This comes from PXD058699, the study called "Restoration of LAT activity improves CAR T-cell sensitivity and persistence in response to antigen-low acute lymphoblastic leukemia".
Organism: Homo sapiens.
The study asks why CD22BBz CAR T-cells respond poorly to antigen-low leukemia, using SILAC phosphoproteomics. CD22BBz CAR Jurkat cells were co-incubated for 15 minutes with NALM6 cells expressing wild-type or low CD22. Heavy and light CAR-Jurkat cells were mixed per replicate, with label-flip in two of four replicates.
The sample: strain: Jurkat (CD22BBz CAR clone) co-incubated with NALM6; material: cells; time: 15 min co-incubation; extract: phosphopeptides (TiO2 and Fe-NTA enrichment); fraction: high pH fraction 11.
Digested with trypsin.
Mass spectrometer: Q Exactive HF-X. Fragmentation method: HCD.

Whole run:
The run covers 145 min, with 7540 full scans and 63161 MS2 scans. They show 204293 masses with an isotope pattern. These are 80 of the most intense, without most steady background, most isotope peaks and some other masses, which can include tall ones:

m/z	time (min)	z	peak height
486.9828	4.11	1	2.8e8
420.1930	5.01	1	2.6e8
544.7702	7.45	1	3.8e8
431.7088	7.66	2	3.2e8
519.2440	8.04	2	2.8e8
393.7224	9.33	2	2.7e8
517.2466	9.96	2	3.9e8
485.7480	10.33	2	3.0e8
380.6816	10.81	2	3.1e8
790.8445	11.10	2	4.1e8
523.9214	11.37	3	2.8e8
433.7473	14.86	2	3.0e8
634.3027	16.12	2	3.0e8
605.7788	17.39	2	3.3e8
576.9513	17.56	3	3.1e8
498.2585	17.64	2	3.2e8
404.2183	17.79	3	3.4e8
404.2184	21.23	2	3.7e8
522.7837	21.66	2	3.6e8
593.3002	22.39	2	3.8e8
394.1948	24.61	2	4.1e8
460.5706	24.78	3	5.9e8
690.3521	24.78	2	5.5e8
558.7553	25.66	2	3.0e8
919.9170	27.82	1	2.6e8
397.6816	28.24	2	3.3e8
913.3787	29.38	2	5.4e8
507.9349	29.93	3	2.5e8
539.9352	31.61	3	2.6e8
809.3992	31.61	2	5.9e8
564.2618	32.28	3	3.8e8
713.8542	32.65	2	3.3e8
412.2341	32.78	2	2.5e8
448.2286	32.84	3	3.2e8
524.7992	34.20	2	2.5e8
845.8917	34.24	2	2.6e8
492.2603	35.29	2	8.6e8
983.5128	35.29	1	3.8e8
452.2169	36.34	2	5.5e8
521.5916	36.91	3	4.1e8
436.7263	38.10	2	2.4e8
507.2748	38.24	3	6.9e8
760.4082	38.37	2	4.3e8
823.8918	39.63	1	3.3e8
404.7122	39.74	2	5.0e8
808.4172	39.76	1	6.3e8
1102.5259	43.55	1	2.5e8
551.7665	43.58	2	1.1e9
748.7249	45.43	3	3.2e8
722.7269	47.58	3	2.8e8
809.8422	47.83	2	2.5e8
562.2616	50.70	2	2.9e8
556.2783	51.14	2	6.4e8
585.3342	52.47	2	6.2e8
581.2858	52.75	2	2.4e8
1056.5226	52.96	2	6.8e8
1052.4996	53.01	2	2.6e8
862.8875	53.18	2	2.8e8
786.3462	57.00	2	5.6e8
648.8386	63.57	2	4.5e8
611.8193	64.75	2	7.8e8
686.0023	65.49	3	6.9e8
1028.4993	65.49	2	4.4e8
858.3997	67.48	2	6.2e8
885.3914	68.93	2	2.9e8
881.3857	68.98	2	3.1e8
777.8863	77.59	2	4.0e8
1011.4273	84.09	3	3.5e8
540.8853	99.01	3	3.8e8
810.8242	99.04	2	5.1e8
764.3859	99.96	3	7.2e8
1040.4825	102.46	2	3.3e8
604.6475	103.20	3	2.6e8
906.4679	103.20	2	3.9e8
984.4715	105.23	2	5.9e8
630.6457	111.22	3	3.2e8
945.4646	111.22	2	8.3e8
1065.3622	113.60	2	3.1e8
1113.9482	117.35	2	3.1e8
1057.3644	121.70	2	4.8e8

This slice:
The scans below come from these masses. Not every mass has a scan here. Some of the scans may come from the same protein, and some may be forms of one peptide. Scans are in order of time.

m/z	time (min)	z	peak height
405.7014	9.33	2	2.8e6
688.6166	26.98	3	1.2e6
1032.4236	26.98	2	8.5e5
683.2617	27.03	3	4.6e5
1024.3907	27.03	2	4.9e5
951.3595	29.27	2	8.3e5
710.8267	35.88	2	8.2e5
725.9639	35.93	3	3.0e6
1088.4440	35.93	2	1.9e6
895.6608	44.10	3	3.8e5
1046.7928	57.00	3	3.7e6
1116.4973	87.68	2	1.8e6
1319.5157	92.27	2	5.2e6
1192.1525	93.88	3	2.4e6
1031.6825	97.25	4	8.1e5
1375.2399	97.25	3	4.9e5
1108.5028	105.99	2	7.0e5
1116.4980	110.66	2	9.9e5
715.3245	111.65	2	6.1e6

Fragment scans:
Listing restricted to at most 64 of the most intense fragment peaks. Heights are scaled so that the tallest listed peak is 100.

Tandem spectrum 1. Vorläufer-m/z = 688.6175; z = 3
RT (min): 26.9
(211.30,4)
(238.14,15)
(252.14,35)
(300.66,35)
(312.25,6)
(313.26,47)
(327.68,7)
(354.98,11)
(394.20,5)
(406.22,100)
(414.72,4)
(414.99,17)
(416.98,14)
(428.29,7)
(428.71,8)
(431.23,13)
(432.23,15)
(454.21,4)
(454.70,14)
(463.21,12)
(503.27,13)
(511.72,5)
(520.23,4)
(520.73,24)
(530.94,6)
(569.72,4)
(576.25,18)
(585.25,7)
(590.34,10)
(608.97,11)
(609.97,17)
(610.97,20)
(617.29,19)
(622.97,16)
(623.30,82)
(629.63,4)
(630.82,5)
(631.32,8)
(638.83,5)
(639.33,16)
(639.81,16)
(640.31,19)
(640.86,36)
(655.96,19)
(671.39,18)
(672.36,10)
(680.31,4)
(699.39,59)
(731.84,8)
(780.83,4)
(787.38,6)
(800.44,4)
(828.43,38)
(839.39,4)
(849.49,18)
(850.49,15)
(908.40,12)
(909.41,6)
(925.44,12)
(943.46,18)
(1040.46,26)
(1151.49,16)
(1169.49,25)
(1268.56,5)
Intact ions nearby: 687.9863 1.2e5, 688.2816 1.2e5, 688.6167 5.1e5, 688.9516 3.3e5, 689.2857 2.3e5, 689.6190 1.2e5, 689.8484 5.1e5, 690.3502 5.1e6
Interpreted peaks: 313.26 y2, 428.29 y3, 672.36 y5, 787.38 y6, 394.20 y6 2+, 406.22 b3, 503.27 b4, 252.14 b4 2+, 300.66 b5 2+, 699.39 b6, 828.43 b7, 414.72 b7 2+, 943.46 b8, 327.68 y5-H2O 2+, 428.71 y7-H3PO4 2+, 569.72 y9-H3PO4 2+, 780.83 y13-H3PO4 2+, 925.44 b8-H2O, 671.39 a6, 800.44 a7, 655.96 precursor-H3PO4 3+
Candidate peptides: {"R(+6.02)ENPPVEDS(+79.97)S(+79.97)DEDDK(+4.03)R(+6.02)": "99%"}

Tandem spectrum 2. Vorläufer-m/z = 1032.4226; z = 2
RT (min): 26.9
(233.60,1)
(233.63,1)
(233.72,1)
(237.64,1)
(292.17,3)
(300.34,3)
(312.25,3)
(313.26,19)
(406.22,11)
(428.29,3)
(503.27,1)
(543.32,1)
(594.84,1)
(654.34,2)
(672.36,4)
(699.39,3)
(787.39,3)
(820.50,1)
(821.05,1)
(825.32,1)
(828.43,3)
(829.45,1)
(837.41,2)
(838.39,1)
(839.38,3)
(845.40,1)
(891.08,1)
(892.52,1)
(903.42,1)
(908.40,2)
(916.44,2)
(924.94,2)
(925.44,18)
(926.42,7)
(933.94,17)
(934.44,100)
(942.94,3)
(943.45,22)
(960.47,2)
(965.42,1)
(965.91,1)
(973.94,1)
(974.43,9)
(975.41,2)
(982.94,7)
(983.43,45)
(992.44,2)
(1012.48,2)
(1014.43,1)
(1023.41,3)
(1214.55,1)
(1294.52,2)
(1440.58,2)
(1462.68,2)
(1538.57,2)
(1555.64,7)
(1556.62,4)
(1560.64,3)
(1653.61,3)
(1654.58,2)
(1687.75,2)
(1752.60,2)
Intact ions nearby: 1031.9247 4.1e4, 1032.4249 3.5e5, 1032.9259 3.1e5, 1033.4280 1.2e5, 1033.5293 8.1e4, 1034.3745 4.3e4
Same neutral mass as scan 1, in a different charge state and at about the same time. The peaks in common include that scan's b4, b6, b7, b8, y2, y3, y5 and y6.
Interpreted peaks: 313.26 y2, 428.29 y3, 543.32 y4, 672.36 y5, 787.39 y6, 292.17 b2, 406.22 b3, 503.27 b4, 699.39 b6, 828.43 b7, 943.45 b8, 654.34 y5-H2O, 1560.64 y13-H3PO4, 925.44 b8-H2O, 926.42 b8-NH3, 1012.48 b9-H3PO4, 1294.52 b11-H3PO4, 1538.57 b13-H3PO4, 1653.61 b14-H3PO4, 983.43 precursor-H3PO4 2+, 1023.41 precursor-H2O 2+
Candidate peptides: {"R(+6.02)ENPPVEDS(+79.97)S(+79.97)DEDDK(+4.03)R(+6.02)": "99%"}

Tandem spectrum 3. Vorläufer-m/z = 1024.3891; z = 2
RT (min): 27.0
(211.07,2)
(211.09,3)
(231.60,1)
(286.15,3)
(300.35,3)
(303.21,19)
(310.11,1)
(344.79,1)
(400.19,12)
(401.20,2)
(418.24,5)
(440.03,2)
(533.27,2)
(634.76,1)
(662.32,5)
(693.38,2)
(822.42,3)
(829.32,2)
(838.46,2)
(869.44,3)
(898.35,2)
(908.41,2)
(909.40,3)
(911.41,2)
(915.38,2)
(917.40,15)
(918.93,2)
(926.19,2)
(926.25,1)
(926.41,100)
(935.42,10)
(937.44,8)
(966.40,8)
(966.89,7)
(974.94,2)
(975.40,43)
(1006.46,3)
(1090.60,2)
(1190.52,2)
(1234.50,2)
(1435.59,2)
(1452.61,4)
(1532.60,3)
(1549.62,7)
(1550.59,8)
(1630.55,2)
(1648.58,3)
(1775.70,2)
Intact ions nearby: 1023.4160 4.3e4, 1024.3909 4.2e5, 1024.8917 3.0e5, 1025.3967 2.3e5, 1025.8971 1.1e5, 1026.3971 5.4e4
Interpreted peaks: 303.21 y2, 418.24 y3, 533.27 y4, 662.32 y5, 1648.58 y13, 286.15 b2, 400.19 b3, 693.38 b6, 822.42 b7, 937.44 b8, 1630.55 b13, 1550.59 y13-H3PO4, 1006.46 b9-H3PO4, 1775.70 b15-H3PO4, 975.40 precursor-H3PO4 2+
Candidate peptides: {"RENPPVEDS(+79.97)S(+79.97)DEDDKR": "99%"}

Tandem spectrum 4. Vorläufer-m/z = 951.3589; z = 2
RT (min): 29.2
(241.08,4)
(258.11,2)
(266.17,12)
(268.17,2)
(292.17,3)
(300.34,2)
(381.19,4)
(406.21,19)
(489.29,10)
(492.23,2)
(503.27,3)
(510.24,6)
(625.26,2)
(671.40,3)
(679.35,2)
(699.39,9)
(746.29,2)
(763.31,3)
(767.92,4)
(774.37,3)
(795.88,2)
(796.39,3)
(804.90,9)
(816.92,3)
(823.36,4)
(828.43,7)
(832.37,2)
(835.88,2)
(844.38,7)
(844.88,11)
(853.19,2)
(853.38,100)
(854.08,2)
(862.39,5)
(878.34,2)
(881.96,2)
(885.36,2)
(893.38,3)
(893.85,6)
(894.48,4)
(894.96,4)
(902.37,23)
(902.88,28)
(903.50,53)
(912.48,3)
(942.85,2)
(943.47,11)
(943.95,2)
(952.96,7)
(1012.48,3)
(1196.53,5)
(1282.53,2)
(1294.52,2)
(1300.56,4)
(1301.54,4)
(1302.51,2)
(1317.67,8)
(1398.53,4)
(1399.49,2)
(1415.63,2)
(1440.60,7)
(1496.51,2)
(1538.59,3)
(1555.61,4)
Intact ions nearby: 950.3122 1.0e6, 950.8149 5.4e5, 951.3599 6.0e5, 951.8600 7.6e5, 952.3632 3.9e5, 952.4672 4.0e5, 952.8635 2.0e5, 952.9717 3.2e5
Against scan 2, the neutral mass is about 162.13 Da lighter. Shared peaks include that scan's b2, b3, b4, b6, b7 and b8. Shifted by that mass: that scan's y3 to 266.17 (y2 here), y4 to 381.19 (y3 here), y5 to 510.24 (y4 here), y6 to 625.26 (y5 here).
Interpreted peaks: 266.17 y2, 381.19 y3, 510.24 y4, 625.26 y5, 1496.51 y12, 292.17 b2, 406.21 b3, 503.27 b4, 699.39 b6, 828.43 b7, 943.47 b8, 492.23 y4-H2O, 1398.53 y12-H3PO4, 1012.48 b9-H3PO4, 1538.59 b13-H3PO4, 671.40 a6, 902.37 precursor-H3PO4 2+, 942.85 precursor-NH3 2+
Candidate peptides: {"R(+6.02)ENPPVEDS(+79.97)S(+79.97)DEDDK(+4.03)": "99%"}

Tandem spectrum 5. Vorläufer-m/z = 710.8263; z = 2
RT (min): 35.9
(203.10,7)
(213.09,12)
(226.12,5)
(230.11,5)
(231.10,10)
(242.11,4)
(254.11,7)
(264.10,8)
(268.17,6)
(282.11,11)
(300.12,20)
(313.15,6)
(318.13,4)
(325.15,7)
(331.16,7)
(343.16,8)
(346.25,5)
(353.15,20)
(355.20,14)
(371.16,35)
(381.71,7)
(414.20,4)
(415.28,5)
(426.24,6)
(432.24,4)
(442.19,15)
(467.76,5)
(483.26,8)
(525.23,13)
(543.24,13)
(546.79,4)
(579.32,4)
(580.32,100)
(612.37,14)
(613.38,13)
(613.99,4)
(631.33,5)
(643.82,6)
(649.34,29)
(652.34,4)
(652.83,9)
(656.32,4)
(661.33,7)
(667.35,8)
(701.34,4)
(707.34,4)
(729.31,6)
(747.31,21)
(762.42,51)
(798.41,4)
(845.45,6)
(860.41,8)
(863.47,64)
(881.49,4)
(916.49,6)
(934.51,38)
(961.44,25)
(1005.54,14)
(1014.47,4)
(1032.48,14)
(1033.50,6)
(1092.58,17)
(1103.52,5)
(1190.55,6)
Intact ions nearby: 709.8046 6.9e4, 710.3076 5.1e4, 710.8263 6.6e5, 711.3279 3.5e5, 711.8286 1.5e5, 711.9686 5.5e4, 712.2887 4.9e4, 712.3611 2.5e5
Interpreted peaks: 268.17 y2, 355.20 y3, 426.24 y4, 483.26 y5, 580.32 y6, 747.31 y7, 860.41 y8, 961.44 y9, 1032.48 y10, 1103.52 y11, 1190.55 y12, 231.10 b2, 318.13 b3, 649.34 y7-H3PO4, 729.31 y7-H2O, 762.42 y8-H3PO4, 381.71 y8-H3PO4 2+, 863.47 y9-H3PO4, 432.24 y9-H3PO4 2+, 934.51 y10-H3PO4, 1014.47 y10-H2O, 467.76 y10-H3PO4 2+, 1005.54 y11-H3PO4, 1092.58 y12-H3PO4, 546.79 y12-H3PO4 2+, 213.09 b2-H2O, 300.12 b3-H2O, 371.16 b4-H2O, 442.19 b5-H2O, 543.24 b6-H2O, 656.32 b7-H2O, 203.10 a2, 226.12 internal PGA, 230.11 internal SAA, 313.15 internal PGAS, 331.16 internal TSAA
Candidate peptides: {"ETSAATLS(+79.97)PGASSR(+6.02)": "99%"}

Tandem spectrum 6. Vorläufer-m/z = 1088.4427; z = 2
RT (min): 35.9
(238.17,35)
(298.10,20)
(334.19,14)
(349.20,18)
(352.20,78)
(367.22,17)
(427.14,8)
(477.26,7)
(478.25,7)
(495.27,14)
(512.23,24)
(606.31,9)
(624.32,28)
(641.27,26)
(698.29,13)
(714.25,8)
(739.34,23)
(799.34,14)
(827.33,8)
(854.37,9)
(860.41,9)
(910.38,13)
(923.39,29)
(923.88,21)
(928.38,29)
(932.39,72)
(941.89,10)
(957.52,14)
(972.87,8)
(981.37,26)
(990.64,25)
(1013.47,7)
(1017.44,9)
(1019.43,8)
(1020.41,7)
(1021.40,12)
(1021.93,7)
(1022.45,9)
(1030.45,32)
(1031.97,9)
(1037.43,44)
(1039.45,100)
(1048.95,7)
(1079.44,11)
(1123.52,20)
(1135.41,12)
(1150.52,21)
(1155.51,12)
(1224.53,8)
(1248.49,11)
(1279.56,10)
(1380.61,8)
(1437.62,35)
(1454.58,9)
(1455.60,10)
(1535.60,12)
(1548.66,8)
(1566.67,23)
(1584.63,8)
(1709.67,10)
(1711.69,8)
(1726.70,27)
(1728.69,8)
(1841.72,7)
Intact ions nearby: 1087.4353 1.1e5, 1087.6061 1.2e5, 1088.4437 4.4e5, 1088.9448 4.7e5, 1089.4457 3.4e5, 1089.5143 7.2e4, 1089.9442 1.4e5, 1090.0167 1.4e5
Interpreted peaks: 238.17 y2, 367.22 y3, 495.27 y4, 624.32 y5, 739.34 y6, 854.37 y7, 1135.41 y9, 1248.49 y10, 1535.60 y13, 981.37 y16 2+, 352.20 b3, 512.23 b4, 641.27 b5, 698.29 b6, 799.34 b7, 928.38 b8, 1155.51 b10, 349.20 y3-H2O, 477.26 y4-H2O, 478.25 y4-NH3, 606.31 y5-H2O, 923.39 y8-H3PO4, 1037.43 y9-H3PO4, 1150.52 y10-H3PO4, 1279.56 y11-H3PO4, 1380.61 y12-H3PO4, 1437.62 y13-H3PO4, 1566.67 y14-H3PO4, 1726.70 y15-H3PO4, 932.39 y16-H3PO4 2+, 972.87 y16-NH3 2+, 334.19 b3-H2O, 910.38 b8-H2O, 1224.53 b11-H3PO4, 1454.58 b13-H3PO4, 1711.69 b15-H3PO4, 1039.45 precursor-H3PO4 2+, 1079.44 precursor-H2O 2+, 298.10 internal HC(+57.02), 427.14 internal HC(+57.02)E
Candidate peptides: {"TLHC(+57.02)EGTEINS(+79.97)DDEQESK(+4.03)": "99%"}

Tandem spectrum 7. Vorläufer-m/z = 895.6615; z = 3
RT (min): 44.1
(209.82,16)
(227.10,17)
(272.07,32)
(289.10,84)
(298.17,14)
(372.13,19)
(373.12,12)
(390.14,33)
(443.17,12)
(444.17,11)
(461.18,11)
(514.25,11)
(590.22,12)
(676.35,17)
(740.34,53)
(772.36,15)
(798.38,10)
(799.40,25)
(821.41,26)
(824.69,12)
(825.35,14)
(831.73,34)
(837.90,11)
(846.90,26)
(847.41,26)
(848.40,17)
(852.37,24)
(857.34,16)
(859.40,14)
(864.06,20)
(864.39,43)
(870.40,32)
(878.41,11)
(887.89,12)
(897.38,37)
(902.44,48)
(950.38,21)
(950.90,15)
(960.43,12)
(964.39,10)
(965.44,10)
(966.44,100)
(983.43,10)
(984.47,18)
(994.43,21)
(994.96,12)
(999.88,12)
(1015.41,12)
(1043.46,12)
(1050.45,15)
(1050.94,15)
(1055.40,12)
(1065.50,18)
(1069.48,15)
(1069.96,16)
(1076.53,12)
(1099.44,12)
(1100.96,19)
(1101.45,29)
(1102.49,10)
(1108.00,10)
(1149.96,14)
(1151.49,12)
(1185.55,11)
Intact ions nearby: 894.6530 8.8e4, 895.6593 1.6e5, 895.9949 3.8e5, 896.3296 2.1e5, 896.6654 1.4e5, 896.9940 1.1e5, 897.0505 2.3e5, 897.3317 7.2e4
Interpreted peaks: 298.17 y2, 514.25 y4, 740.34 y6, 966.44 y8, 1065.50 y9, 289.10 b2, 390.14 b3, 461.18 b4, 590.22 b5, 676.35 y6-CH4SO, 852.37 y7-NH3, 902.44 y8-CH4SO, 1099.44 y19-H3PO4 2+, 1149.96 y20-H3PO4 2+, 272.07 b2-NH3, 372.13 b3-H2O, 373.12 b3-NH3, 443.17 b4-H2O
Candidate peptides: {"C(+57.02)QTAEADS(+79.97)ES(+79.97)DHEVPEPESEM(+15.99)K(+4.03)": "90%"}

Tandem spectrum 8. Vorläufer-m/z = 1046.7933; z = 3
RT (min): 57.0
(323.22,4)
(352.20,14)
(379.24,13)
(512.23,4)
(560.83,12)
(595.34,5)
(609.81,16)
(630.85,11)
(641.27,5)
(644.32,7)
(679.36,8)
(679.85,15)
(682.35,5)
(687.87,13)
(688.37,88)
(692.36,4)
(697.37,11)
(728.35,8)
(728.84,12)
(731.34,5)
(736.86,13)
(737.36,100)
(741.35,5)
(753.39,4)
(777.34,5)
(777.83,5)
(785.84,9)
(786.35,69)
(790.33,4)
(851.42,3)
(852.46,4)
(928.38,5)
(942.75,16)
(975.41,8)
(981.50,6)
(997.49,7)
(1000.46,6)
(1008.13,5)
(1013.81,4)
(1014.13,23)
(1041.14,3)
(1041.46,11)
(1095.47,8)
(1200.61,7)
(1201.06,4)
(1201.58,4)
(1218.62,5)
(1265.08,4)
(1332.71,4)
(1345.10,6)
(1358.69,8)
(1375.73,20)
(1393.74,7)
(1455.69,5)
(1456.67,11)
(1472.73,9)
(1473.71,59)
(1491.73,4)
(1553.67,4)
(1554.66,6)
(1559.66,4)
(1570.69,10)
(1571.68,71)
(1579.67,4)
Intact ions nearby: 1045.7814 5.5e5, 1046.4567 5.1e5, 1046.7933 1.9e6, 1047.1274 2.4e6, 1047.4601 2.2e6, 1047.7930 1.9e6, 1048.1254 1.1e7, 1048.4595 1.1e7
Relative to scan 6, the neutral mass is about 962.49 Da heavier. The peaks in common include that scan's b3, b4, b5 and b8.
Interpreted peaks: 323.22 y3, 753.39 y7, 852.46 y8, 981.50 y9, 851.42 y15 2+, 975.41 y25 3+, 352.20 b3, 512.23 b4, 641.27 b5, 928.38 b8, 1041.46 b9, 1000.46 y18-H3PO4 2+, 1265.08 y23-H3PO4 2+, 1345.10 y24-H3PO4 2+, 1014.13 precursor-H3PO4 3+
Candidate peptides: {"TLHC(+57.02)EGTEINS(+79.97)DDEQESK(+4.03)EVEETATAK(+4.03)": "60%", "TLHC(+57.02)EGTEINSDDEQES(+79.97)K(+4.03)EVEETATAK(+4.03)": "30%"}

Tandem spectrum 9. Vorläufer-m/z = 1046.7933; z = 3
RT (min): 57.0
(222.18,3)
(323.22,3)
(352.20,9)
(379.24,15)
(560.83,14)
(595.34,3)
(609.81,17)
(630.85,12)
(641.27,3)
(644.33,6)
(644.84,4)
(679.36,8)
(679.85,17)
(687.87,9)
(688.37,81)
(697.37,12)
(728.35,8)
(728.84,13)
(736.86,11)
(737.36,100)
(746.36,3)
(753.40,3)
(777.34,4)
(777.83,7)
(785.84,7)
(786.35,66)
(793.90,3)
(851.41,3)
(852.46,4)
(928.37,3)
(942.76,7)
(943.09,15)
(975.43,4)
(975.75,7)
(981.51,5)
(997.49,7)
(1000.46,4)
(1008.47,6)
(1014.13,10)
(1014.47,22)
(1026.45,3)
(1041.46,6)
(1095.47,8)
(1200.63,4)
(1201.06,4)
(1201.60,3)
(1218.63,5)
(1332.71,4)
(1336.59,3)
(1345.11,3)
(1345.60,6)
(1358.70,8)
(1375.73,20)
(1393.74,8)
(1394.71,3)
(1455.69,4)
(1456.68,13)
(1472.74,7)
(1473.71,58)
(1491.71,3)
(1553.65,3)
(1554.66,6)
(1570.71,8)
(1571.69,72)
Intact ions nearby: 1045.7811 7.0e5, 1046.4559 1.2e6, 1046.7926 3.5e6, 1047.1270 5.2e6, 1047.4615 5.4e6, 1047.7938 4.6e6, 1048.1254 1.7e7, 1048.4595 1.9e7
Relative to scan 6, this peptide measures about 962.49 Da heavier. Shared peaks include that scan's b3, b5 and b8.
Interpreted peaks: 222.18 y2, 323.22 y3, 753.40 y7, 852.46 y8, 981.51 y9, 793.90 y14 2+, 851.41 y15 2+, 352.20 b3, 641.27 b5, 928.37 b8, 1041.46 b9, 1000.46 y18-H3PO4 2+, 1345.11 y24-H3PO4 2+, 1014.13 precursor-H3PO4 3+, 1014.47 precursor-H3PO4 3+ isotope
Candidate peptides: {"TLHC(+57.02)EGTEINS(+79.97)DDEQESK(+4.03)EVEETATAK(+4.03)": "80%", "TLHC(+57.02)EGTEINSDDEQES(+79.97)K(+4.03)EVEETATAK(+4.03)": "10%"}

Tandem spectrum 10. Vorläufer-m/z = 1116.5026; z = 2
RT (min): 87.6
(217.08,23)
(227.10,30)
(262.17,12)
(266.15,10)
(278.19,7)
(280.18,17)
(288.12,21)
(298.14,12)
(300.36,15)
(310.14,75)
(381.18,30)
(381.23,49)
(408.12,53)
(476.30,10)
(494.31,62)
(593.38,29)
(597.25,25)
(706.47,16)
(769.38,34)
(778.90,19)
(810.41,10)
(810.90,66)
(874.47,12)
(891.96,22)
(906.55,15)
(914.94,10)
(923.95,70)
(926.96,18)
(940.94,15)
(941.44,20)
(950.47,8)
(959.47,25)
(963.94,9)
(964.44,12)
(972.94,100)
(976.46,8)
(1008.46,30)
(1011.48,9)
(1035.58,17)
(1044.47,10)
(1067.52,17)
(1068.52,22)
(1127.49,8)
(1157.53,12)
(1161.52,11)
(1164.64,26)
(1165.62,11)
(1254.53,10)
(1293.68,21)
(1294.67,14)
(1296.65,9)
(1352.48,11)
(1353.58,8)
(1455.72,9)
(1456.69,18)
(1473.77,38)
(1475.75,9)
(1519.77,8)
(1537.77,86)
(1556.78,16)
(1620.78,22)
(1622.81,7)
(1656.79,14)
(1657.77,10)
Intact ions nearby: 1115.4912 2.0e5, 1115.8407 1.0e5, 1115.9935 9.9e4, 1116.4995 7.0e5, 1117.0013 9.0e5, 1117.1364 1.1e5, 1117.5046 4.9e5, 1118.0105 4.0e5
Interpreted peaks: 280.18 y2, 381.23 y3, 494.31 y4, 593.38 y5, 706.47 y6, 906.55 y8, 1035.58 y9, 1164.64 y10, 1293.68 y11, 1537.77 y13, 769.38 y13 2+, 972.94 y16 2+, 1008.46 y17 2+, 217.08 b2, 288.12 b3, 262.17 y2-H2O, 476.30 y4-H2O, 1473.77 y13-CH4SO, 1519.77 y13-H2O, 1620.78 y14-H3PO4, 810.90 y14-H3PO4 2+, 923.95 y16-H3PO4 2+, 940.94 y16-CH4SO 2+, 963.94 y16-H2O 2+, 964.44 y16-NH3 2+, 959.47 y17-H3PO4 2+, 976.46 y17-CH4SO 2+, 597.25 b6-H3PO4, 1067.52 precursor-H3PO4 2+, 227.10 internal PE, 298.14 internal EAP, 408.12 internal PET(+79.97), 941.44 y16-CH4SO 2+ isotope
Candidate peptides: {"SEAPET(+79.97)PM(+15.99)EEEAELVLTEK(+4.03)": "99%"}

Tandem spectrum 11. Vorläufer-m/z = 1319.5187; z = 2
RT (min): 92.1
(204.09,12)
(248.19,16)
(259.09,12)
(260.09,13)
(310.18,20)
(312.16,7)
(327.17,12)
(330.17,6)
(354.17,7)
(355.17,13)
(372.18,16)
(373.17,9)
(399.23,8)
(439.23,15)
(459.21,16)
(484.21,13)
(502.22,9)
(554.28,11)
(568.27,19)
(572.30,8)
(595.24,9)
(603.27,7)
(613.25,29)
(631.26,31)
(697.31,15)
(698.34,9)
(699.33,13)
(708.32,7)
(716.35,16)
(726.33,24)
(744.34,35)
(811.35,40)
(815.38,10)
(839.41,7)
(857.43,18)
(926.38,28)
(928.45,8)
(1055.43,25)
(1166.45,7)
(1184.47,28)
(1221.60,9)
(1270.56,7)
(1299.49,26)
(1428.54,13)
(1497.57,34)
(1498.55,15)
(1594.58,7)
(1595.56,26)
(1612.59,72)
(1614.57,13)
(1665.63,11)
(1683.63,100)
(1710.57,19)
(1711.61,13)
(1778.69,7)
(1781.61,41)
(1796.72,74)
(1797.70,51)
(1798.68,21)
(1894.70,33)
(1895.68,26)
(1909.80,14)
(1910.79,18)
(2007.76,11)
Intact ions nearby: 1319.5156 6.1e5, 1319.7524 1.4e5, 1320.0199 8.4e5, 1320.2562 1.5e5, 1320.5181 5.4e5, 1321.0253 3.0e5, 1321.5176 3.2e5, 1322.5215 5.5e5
Interpreted peaks: 310.18 y2, 439.23 y3, 568.27 y4, 697.31 y5, 811.35 y6, 926.38 y7, 1055.43 y8, 1184.47 y9, 1299.49 y10, 1428.54 y11, 1595.56 y12, 1710.57 y13, 1781.61 y14, 1894.70 y15, 2007.76 y16, 260.09 b3, 373.17 b4, 502.22 b5, 631.26 b6, 744.34 b7, 857.43 b8, 928.45 b9, 1166.45 y9-H2O, 1497.57 y12-H3PO4, 1612.59 y13-H3PO4, 1683.63 y14-H3PO4, 1796.72 y15-H3PO4, 1909.80 y16-H3PO4, 355.17 b4-H2O, 484.21 b5-H2O, 613.25 b6-H2O, 726.33 b7-H2O, 839.41 b8-H2O, 603.27 a6, 716.35 a7, 259.09 internal EE, 312.16 internal SIE-H2O, 330.17 internal SIE, 354.17 internal IEE-H2O, 372.18 internal IEE, 459.21 internal SIEE
Candidate peptides: {"GDSIEEILADS(+79.97)EDEEDNEEEER(+6.02)": "99%"}

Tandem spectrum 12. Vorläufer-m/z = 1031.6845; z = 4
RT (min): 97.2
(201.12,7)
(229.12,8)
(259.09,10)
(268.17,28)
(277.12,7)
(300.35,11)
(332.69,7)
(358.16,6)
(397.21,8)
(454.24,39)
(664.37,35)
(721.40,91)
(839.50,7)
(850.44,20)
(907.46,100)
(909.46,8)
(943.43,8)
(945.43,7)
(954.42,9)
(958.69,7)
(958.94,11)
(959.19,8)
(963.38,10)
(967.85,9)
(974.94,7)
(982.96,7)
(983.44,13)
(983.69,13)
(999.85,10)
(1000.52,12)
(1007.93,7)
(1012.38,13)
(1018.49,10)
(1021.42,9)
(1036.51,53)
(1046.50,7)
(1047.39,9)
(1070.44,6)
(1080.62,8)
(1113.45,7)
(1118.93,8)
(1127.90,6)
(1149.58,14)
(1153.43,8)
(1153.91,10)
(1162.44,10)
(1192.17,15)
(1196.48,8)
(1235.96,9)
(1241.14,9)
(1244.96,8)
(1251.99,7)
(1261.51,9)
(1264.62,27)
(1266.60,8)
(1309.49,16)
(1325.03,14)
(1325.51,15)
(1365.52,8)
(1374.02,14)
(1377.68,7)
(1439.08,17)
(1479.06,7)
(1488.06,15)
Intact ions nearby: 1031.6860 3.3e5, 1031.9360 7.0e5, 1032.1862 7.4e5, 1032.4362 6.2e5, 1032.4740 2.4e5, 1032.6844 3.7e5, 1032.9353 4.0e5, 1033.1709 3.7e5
Interpreted peaks: 268.17 y2, 397.21 y3, 454.24 y4, 664.37 y6, 332.69 y6 2+, 721.40 y7, 850.44 y8, 907.46 y9, 1036.51 y10, 1149.58 y11, 1264.62 y12, 1012.38 b18 2+, 1244.96 b23 2+, 1309.49 b24 2+, 1374.02 b25 2+, 1488.06 b27 2+, 1018.49 y10-H2O, 967.85 b17-H2O 2+, 963.38 b18-H3PO4 2+, 1047.39 b19-NH3 2+, 1118.93 b21-H2O 2+, 1162.44 b22-H2O 2+, 1235.96 b23-H2O 2+, 1325.03 b25-H3PO4 2+, 1439.08 b27-H3PO4 2+, 1479.06 b27-H2O 2+, 201.12 internal LD-CO, 229.12 internal LD, 259.09 internal EE, 277.12 internal FE, 358.16 internal ELD
Candidate peptides: {"GWDDGDTR(+6.02)SEHS(+79.97)YSESGASGSSFEELDLEGEGPLGESR(+6.02)": "25%", "GWDDGDTR(+6.02)SEHSYS(+79.97)ESGASGSSFEELDLEGEGPLGESR(+6.02)": "25%", "GWDDGDTR(+6.02)SEHSYSES(+79.97)GASGSSFEELDLEGEGPLGESR(+6.02)": "15%", "GWDDGDTR(+6.02)S(+79.97)EHSYSESGASGSSFEELDLEGEGPLGESR(+6.02)": "15%", "something unlisted": "20%"}

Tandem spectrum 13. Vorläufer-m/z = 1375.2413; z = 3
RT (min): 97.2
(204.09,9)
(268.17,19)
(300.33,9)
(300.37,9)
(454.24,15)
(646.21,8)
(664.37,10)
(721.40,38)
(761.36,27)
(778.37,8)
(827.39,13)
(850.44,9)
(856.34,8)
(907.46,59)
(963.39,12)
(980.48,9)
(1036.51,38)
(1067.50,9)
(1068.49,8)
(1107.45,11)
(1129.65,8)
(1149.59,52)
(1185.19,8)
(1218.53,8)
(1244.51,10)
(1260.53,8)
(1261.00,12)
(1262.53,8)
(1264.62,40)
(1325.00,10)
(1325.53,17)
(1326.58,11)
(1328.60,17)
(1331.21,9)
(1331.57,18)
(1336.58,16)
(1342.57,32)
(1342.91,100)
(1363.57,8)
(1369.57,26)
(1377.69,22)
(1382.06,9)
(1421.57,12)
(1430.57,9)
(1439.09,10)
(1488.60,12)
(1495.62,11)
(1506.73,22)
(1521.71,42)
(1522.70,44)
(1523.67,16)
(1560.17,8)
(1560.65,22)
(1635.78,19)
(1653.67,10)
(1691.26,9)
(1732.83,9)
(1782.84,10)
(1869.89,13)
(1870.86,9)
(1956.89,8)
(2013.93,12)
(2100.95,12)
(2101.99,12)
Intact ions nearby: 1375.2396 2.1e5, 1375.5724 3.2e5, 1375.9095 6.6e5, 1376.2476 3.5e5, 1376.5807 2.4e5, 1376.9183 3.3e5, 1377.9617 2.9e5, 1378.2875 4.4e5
Interpreted peaks: 268.17 y2, 454.24 y4, 664.37 y6, 721.40 y7, 850.44 y8, 907.46 y9, 1036.51 y10, 1149.59 y11, 1264.62 y12, 1377.69 y13, 1506.73 y14, 1635.78 y15, 1782.84 y16, 1869.89 y17, 1956.89 y18, 2013.93 y19, 2100.95 y20, 646.21 b6, 1262.53 b11, 1430.57 b26 2+, 1107.45 b10-H2O, 1244.51 b11-H2O, 963.39 b18-H3PO4 2+, 1325.00 b25-H3PO4 2+, 1421.57 b26-H2O 2+, 1439.09 b27-H3PO4 2+, 1495.62 b28-H3PO4 2+, 1560.17 b29-H3PO4 2+, 1342.57 precursor-H3PO4 3+, 1369.57 precursor-NH3 3+, 1342.91 precursor-H3PO4 3+ isotope
Candidate peptides: {"GWDDGDTR(+6.02)SEHS(+79.97)YSESGASGSSFEELDLEGEGPLGESR(+6.02)": "25%", "GWDDGDTR(+6.02)SEHSYS(+79.97)ESGASGSSFEELDLEGEGPLGESR(+6.02)": "25%", "GWDDGDTR(+6.02)SEHSYSES(+79.97)GASGSSFEELDLEGEGPLGESR(+6.02)": "20%", "GWDDGDTR(+6.02)S(+79.97)EHSYSESGASGSSFEELDLEGEGPLGESR(+6.02)": "10%", "something unlisted": "20%"}

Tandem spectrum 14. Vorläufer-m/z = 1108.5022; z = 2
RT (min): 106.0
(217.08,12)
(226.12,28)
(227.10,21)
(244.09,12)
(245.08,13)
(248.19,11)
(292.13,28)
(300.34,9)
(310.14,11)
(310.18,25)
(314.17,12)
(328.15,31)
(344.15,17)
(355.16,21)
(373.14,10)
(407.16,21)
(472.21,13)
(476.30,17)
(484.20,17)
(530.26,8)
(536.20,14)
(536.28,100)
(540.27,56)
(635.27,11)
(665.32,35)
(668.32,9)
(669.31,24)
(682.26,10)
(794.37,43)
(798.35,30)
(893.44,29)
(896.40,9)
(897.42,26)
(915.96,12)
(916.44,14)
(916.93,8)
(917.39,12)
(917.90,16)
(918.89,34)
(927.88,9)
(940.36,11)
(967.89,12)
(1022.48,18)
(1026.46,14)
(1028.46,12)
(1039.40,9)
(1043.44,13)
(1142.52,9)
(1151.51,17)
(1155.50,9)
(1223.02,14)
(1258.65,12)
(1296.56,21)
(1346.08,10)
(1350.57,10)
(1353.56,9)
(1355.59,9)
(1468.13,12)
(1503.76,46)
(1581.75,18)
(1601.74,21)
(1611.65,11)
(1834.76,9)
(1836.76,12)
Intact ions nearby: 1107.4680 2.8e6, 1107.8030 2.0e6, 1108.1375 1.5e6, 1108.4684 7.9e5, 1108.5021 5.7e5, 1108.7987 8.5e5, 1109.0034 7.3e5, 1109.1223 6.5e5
Interpreted peaks: 1601.74 y13, 217.08 b2, 476.30 y4-H3PO4, 1503.76 y13-H3PO4, 915.96 y16-H3PO4 2+
Candidate peptides: {"SEAPETPMEEEAELVLT(+79.97)EK(+4.03)": "60%", "something unlisted": "40%"}

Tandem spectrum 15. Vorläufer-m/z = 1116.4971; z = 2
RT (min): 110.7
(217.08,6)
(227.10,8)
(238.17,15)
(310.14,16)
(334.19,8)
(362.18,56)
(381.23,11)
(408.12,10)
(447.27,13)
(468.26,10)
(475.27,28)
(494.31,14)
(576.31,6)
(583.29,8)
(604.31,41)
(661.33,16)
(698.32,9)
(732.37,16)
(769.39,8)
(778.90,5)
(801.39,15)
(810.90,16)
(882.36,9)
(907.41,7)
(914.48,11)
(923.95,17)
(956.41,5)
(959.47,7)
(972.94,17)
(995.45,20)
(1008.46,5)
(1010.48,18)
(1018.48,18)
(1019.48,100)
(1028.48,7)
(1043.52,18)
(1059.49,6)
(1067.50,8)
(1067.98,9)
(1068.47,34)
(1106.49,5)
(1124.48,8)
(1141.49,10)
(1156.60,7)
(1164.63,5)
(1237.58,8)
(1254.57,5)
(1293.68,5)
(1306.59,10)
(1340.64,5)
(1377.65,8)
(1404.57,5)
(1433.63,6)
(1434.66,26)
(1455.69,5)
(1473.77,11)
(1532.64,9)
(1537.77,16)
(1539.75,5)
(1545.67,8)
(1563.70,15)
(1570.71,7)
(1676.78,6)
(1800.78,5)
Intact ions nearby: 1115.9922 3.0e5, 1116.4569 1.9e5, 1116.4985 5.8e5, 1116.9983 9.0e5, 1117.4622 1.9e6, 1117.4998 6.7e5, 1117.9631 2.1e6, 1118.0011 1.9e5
Same precursor as scan 10, but 23 min later. The peaks in common include that scan's y3, y4, y10, y11, y13, y13 2+, y16 2+ and y17 2+.
Interpreted peaks: 381.23 y3, 494.31 y4, 1164.63 y10, 1293.68 y11, 1537.77 y13, 769.39 y13 2+, 972.94 y16 2+, 1008.46 y17 2+, 217.08 b2, 1473.77 y13-CH4SO, 810.90 y14-H3PO4 2+, 923.95 y16-H3PO4 2+, 959.47 y17-H3PO4 2+
Candidate peptides: {"SEAPET(+79.97)PM(+15.99)EEEAELVLTEK(+4.03)": "90%"}

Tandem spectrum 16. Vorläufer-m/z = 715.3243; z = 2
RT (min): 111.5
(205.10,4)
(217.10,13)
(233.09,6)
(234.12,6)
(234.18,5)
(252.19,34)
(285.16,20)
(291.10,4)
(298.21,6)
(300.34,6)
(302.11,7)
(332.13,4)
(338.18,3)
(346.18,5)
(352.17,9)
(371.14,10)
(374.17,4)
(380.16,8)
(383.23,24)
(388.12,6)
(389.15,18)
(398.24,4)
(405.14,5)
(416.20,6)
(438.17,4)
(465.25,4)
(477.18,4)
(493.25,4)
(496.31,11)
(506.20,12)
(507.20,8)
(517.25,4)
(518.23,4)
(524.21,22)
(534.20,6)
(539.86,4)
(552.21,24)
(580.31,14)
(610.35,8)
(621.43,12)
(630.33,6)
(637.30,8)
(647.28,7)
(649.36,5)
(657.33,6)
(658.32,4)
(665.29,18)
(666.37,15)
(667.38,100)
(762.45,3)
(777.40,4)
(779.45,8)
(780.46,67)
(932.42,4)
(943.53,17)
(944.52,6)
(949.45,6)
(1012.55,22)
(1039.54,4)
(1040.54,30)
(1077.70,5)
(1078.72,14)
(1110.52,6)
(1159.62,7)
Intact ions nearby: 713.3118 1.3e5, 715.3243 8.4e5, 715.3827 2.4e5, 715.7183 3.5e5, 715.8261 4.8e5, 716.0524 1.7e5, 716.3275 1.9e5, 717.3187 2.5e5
Interpreted peaks: 252.19 y2, 383.23 y3, 496.31 y4, 610.35 y5, 667.38 y6, 780.46 y7, 943.53 y8, 1110.52 y9, 234.18 y2-H2O, 649.36 y6-H2O, 762.45 y7-H2O, 1012.55 y9-H3PO4, 1159.62 y10-H3PO4, 580.31 y10-H3PO4 2+, 302.11 b3-H2O, 389.15 b4-H3PO4, 552.21 b5-H3PO4, 665.29 b6-H3PO4, 949.45 b9-H3PO4, 233.09 internal MT, 285.16 internal IGN, 346.18 internal LMT, 398.24 internal IGNL, 416.20 internal GNLM
Candidate peptides: {"GDFS(+79.97)YIGNLMTK(+4.03)": "99%"}

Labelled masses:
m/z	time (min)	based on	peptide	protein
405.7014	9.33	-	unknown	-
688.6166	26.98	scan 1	R(+6.02)ENPPVEDS(+79.97)S(+79.97)DEDDK(+4.03)R(+6.02)	STT3B
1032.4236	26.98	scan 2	R(+6.02)ENPPVEDS(+79.97)S(+79.97)DEDDK(+4.03)R(+6.02)	STT3B
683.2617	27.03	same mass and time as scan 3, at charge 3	RENPPVEDS(+79.97)S(+79.97)DEDDKR	STT3B
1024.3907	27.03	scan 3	RENPPVEDS(+79.97)S(+79.97)DEDDKR	STT3B
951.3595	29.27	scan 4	R(+6.02)ENPPVEDS(+79.97)S(+79.97)DEDDK(+4.03)	STT3B
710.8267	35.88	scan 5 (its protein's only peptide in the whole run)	ETSAATLS(+79.97)PGASSR(+6.02)	TEX264 (rests on one peptide)
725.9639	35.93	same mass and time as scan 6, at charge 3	TLHC(+57.02)EGTEINS(+79.97)DDEQESK(+4.03)	NCAPG
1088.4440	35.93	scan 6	TLHC(+57.02)EGTEINS(+79.97)DDEQESK(+4.03)	NCAPG
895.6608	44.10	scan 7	C(+57.02)QTAEADS(+79.97)ES(+79.97)DHEVPEPESEM(+15.99)K(+4.03)	NCAPG
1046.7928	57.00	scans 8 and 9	TLHC(+57.02)EGTEINS(+79.97)DDEQESK(+4.03)EVEETATAK(+4.03) (site uncertain)	NCAPG
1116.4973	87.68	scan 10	SEAPET(+79.97)PM(+15.99)EEEAELVLTEK(+4.03)	RRP12
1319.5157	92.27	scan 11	GDSIEEILADS(+79.97)EDEEDNEEEER(+6.02)	RRP12
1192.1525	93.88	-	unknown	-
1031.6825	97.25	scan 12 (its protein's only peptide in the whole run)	GWDDGDTR(+6.02)SEHS(+79.97)YSESGASGSSFEELDLEGEGPLGESR(+6.02) (only a guess)	TEX264, if the peptide is right (rests on one peptide)
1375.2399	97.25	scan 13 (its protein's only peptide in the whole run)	GWDDGDTR(+6.02)SEHS(+79.97)YSESGASGSSFEELDLEGEGPLGESR(+6.02) (site uncertain)	TEX264 (rests on one peptide)
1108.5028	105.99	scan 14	SEAPETPMEEEAELVLT(+79.97)EK(+4.03) (uncertain)	RRP12, if the peptide is right
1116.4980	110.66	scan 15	SEAPET(+79.97)PM(+15.99)EEEAELVLTEK(+4.03)	RRP12
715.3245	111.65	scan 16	GDFS(+79.97)YIGNLMTK(+4.03)	NCAPG

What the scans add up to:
- Scans 1, 2, 3 and 4: 2 peptides of Dolichyl-diphosphooligosaccharide--protein glycosyltransferase subunit STT3B (STT3B, Q8TCJ2). These scans cover residues 490-505 of its 826 residues.
- Scans 5 and 13: 2 peptides of Testis-expressed protein 264 (TEX264, Q9Y6I9). These scans cover residues 237-288 of its 313 residues. Scan 12 may belong here too.
- Scans 6, 7, 8, 9 and 16: 4 peptides of Condensin complex subunit 3 (NCAPG, Q9BPX3). These scans cover residues 387-398, 664-690 and 966-987 of its 1015 residues.
- Scans 10, 11 and 15: 2 peptides of RRP12-like protein (RRP12, Q5JTH9). These scans cover residues 72-90 and 1070-1091 of its 1297 residues. Scan 14 may belong here too.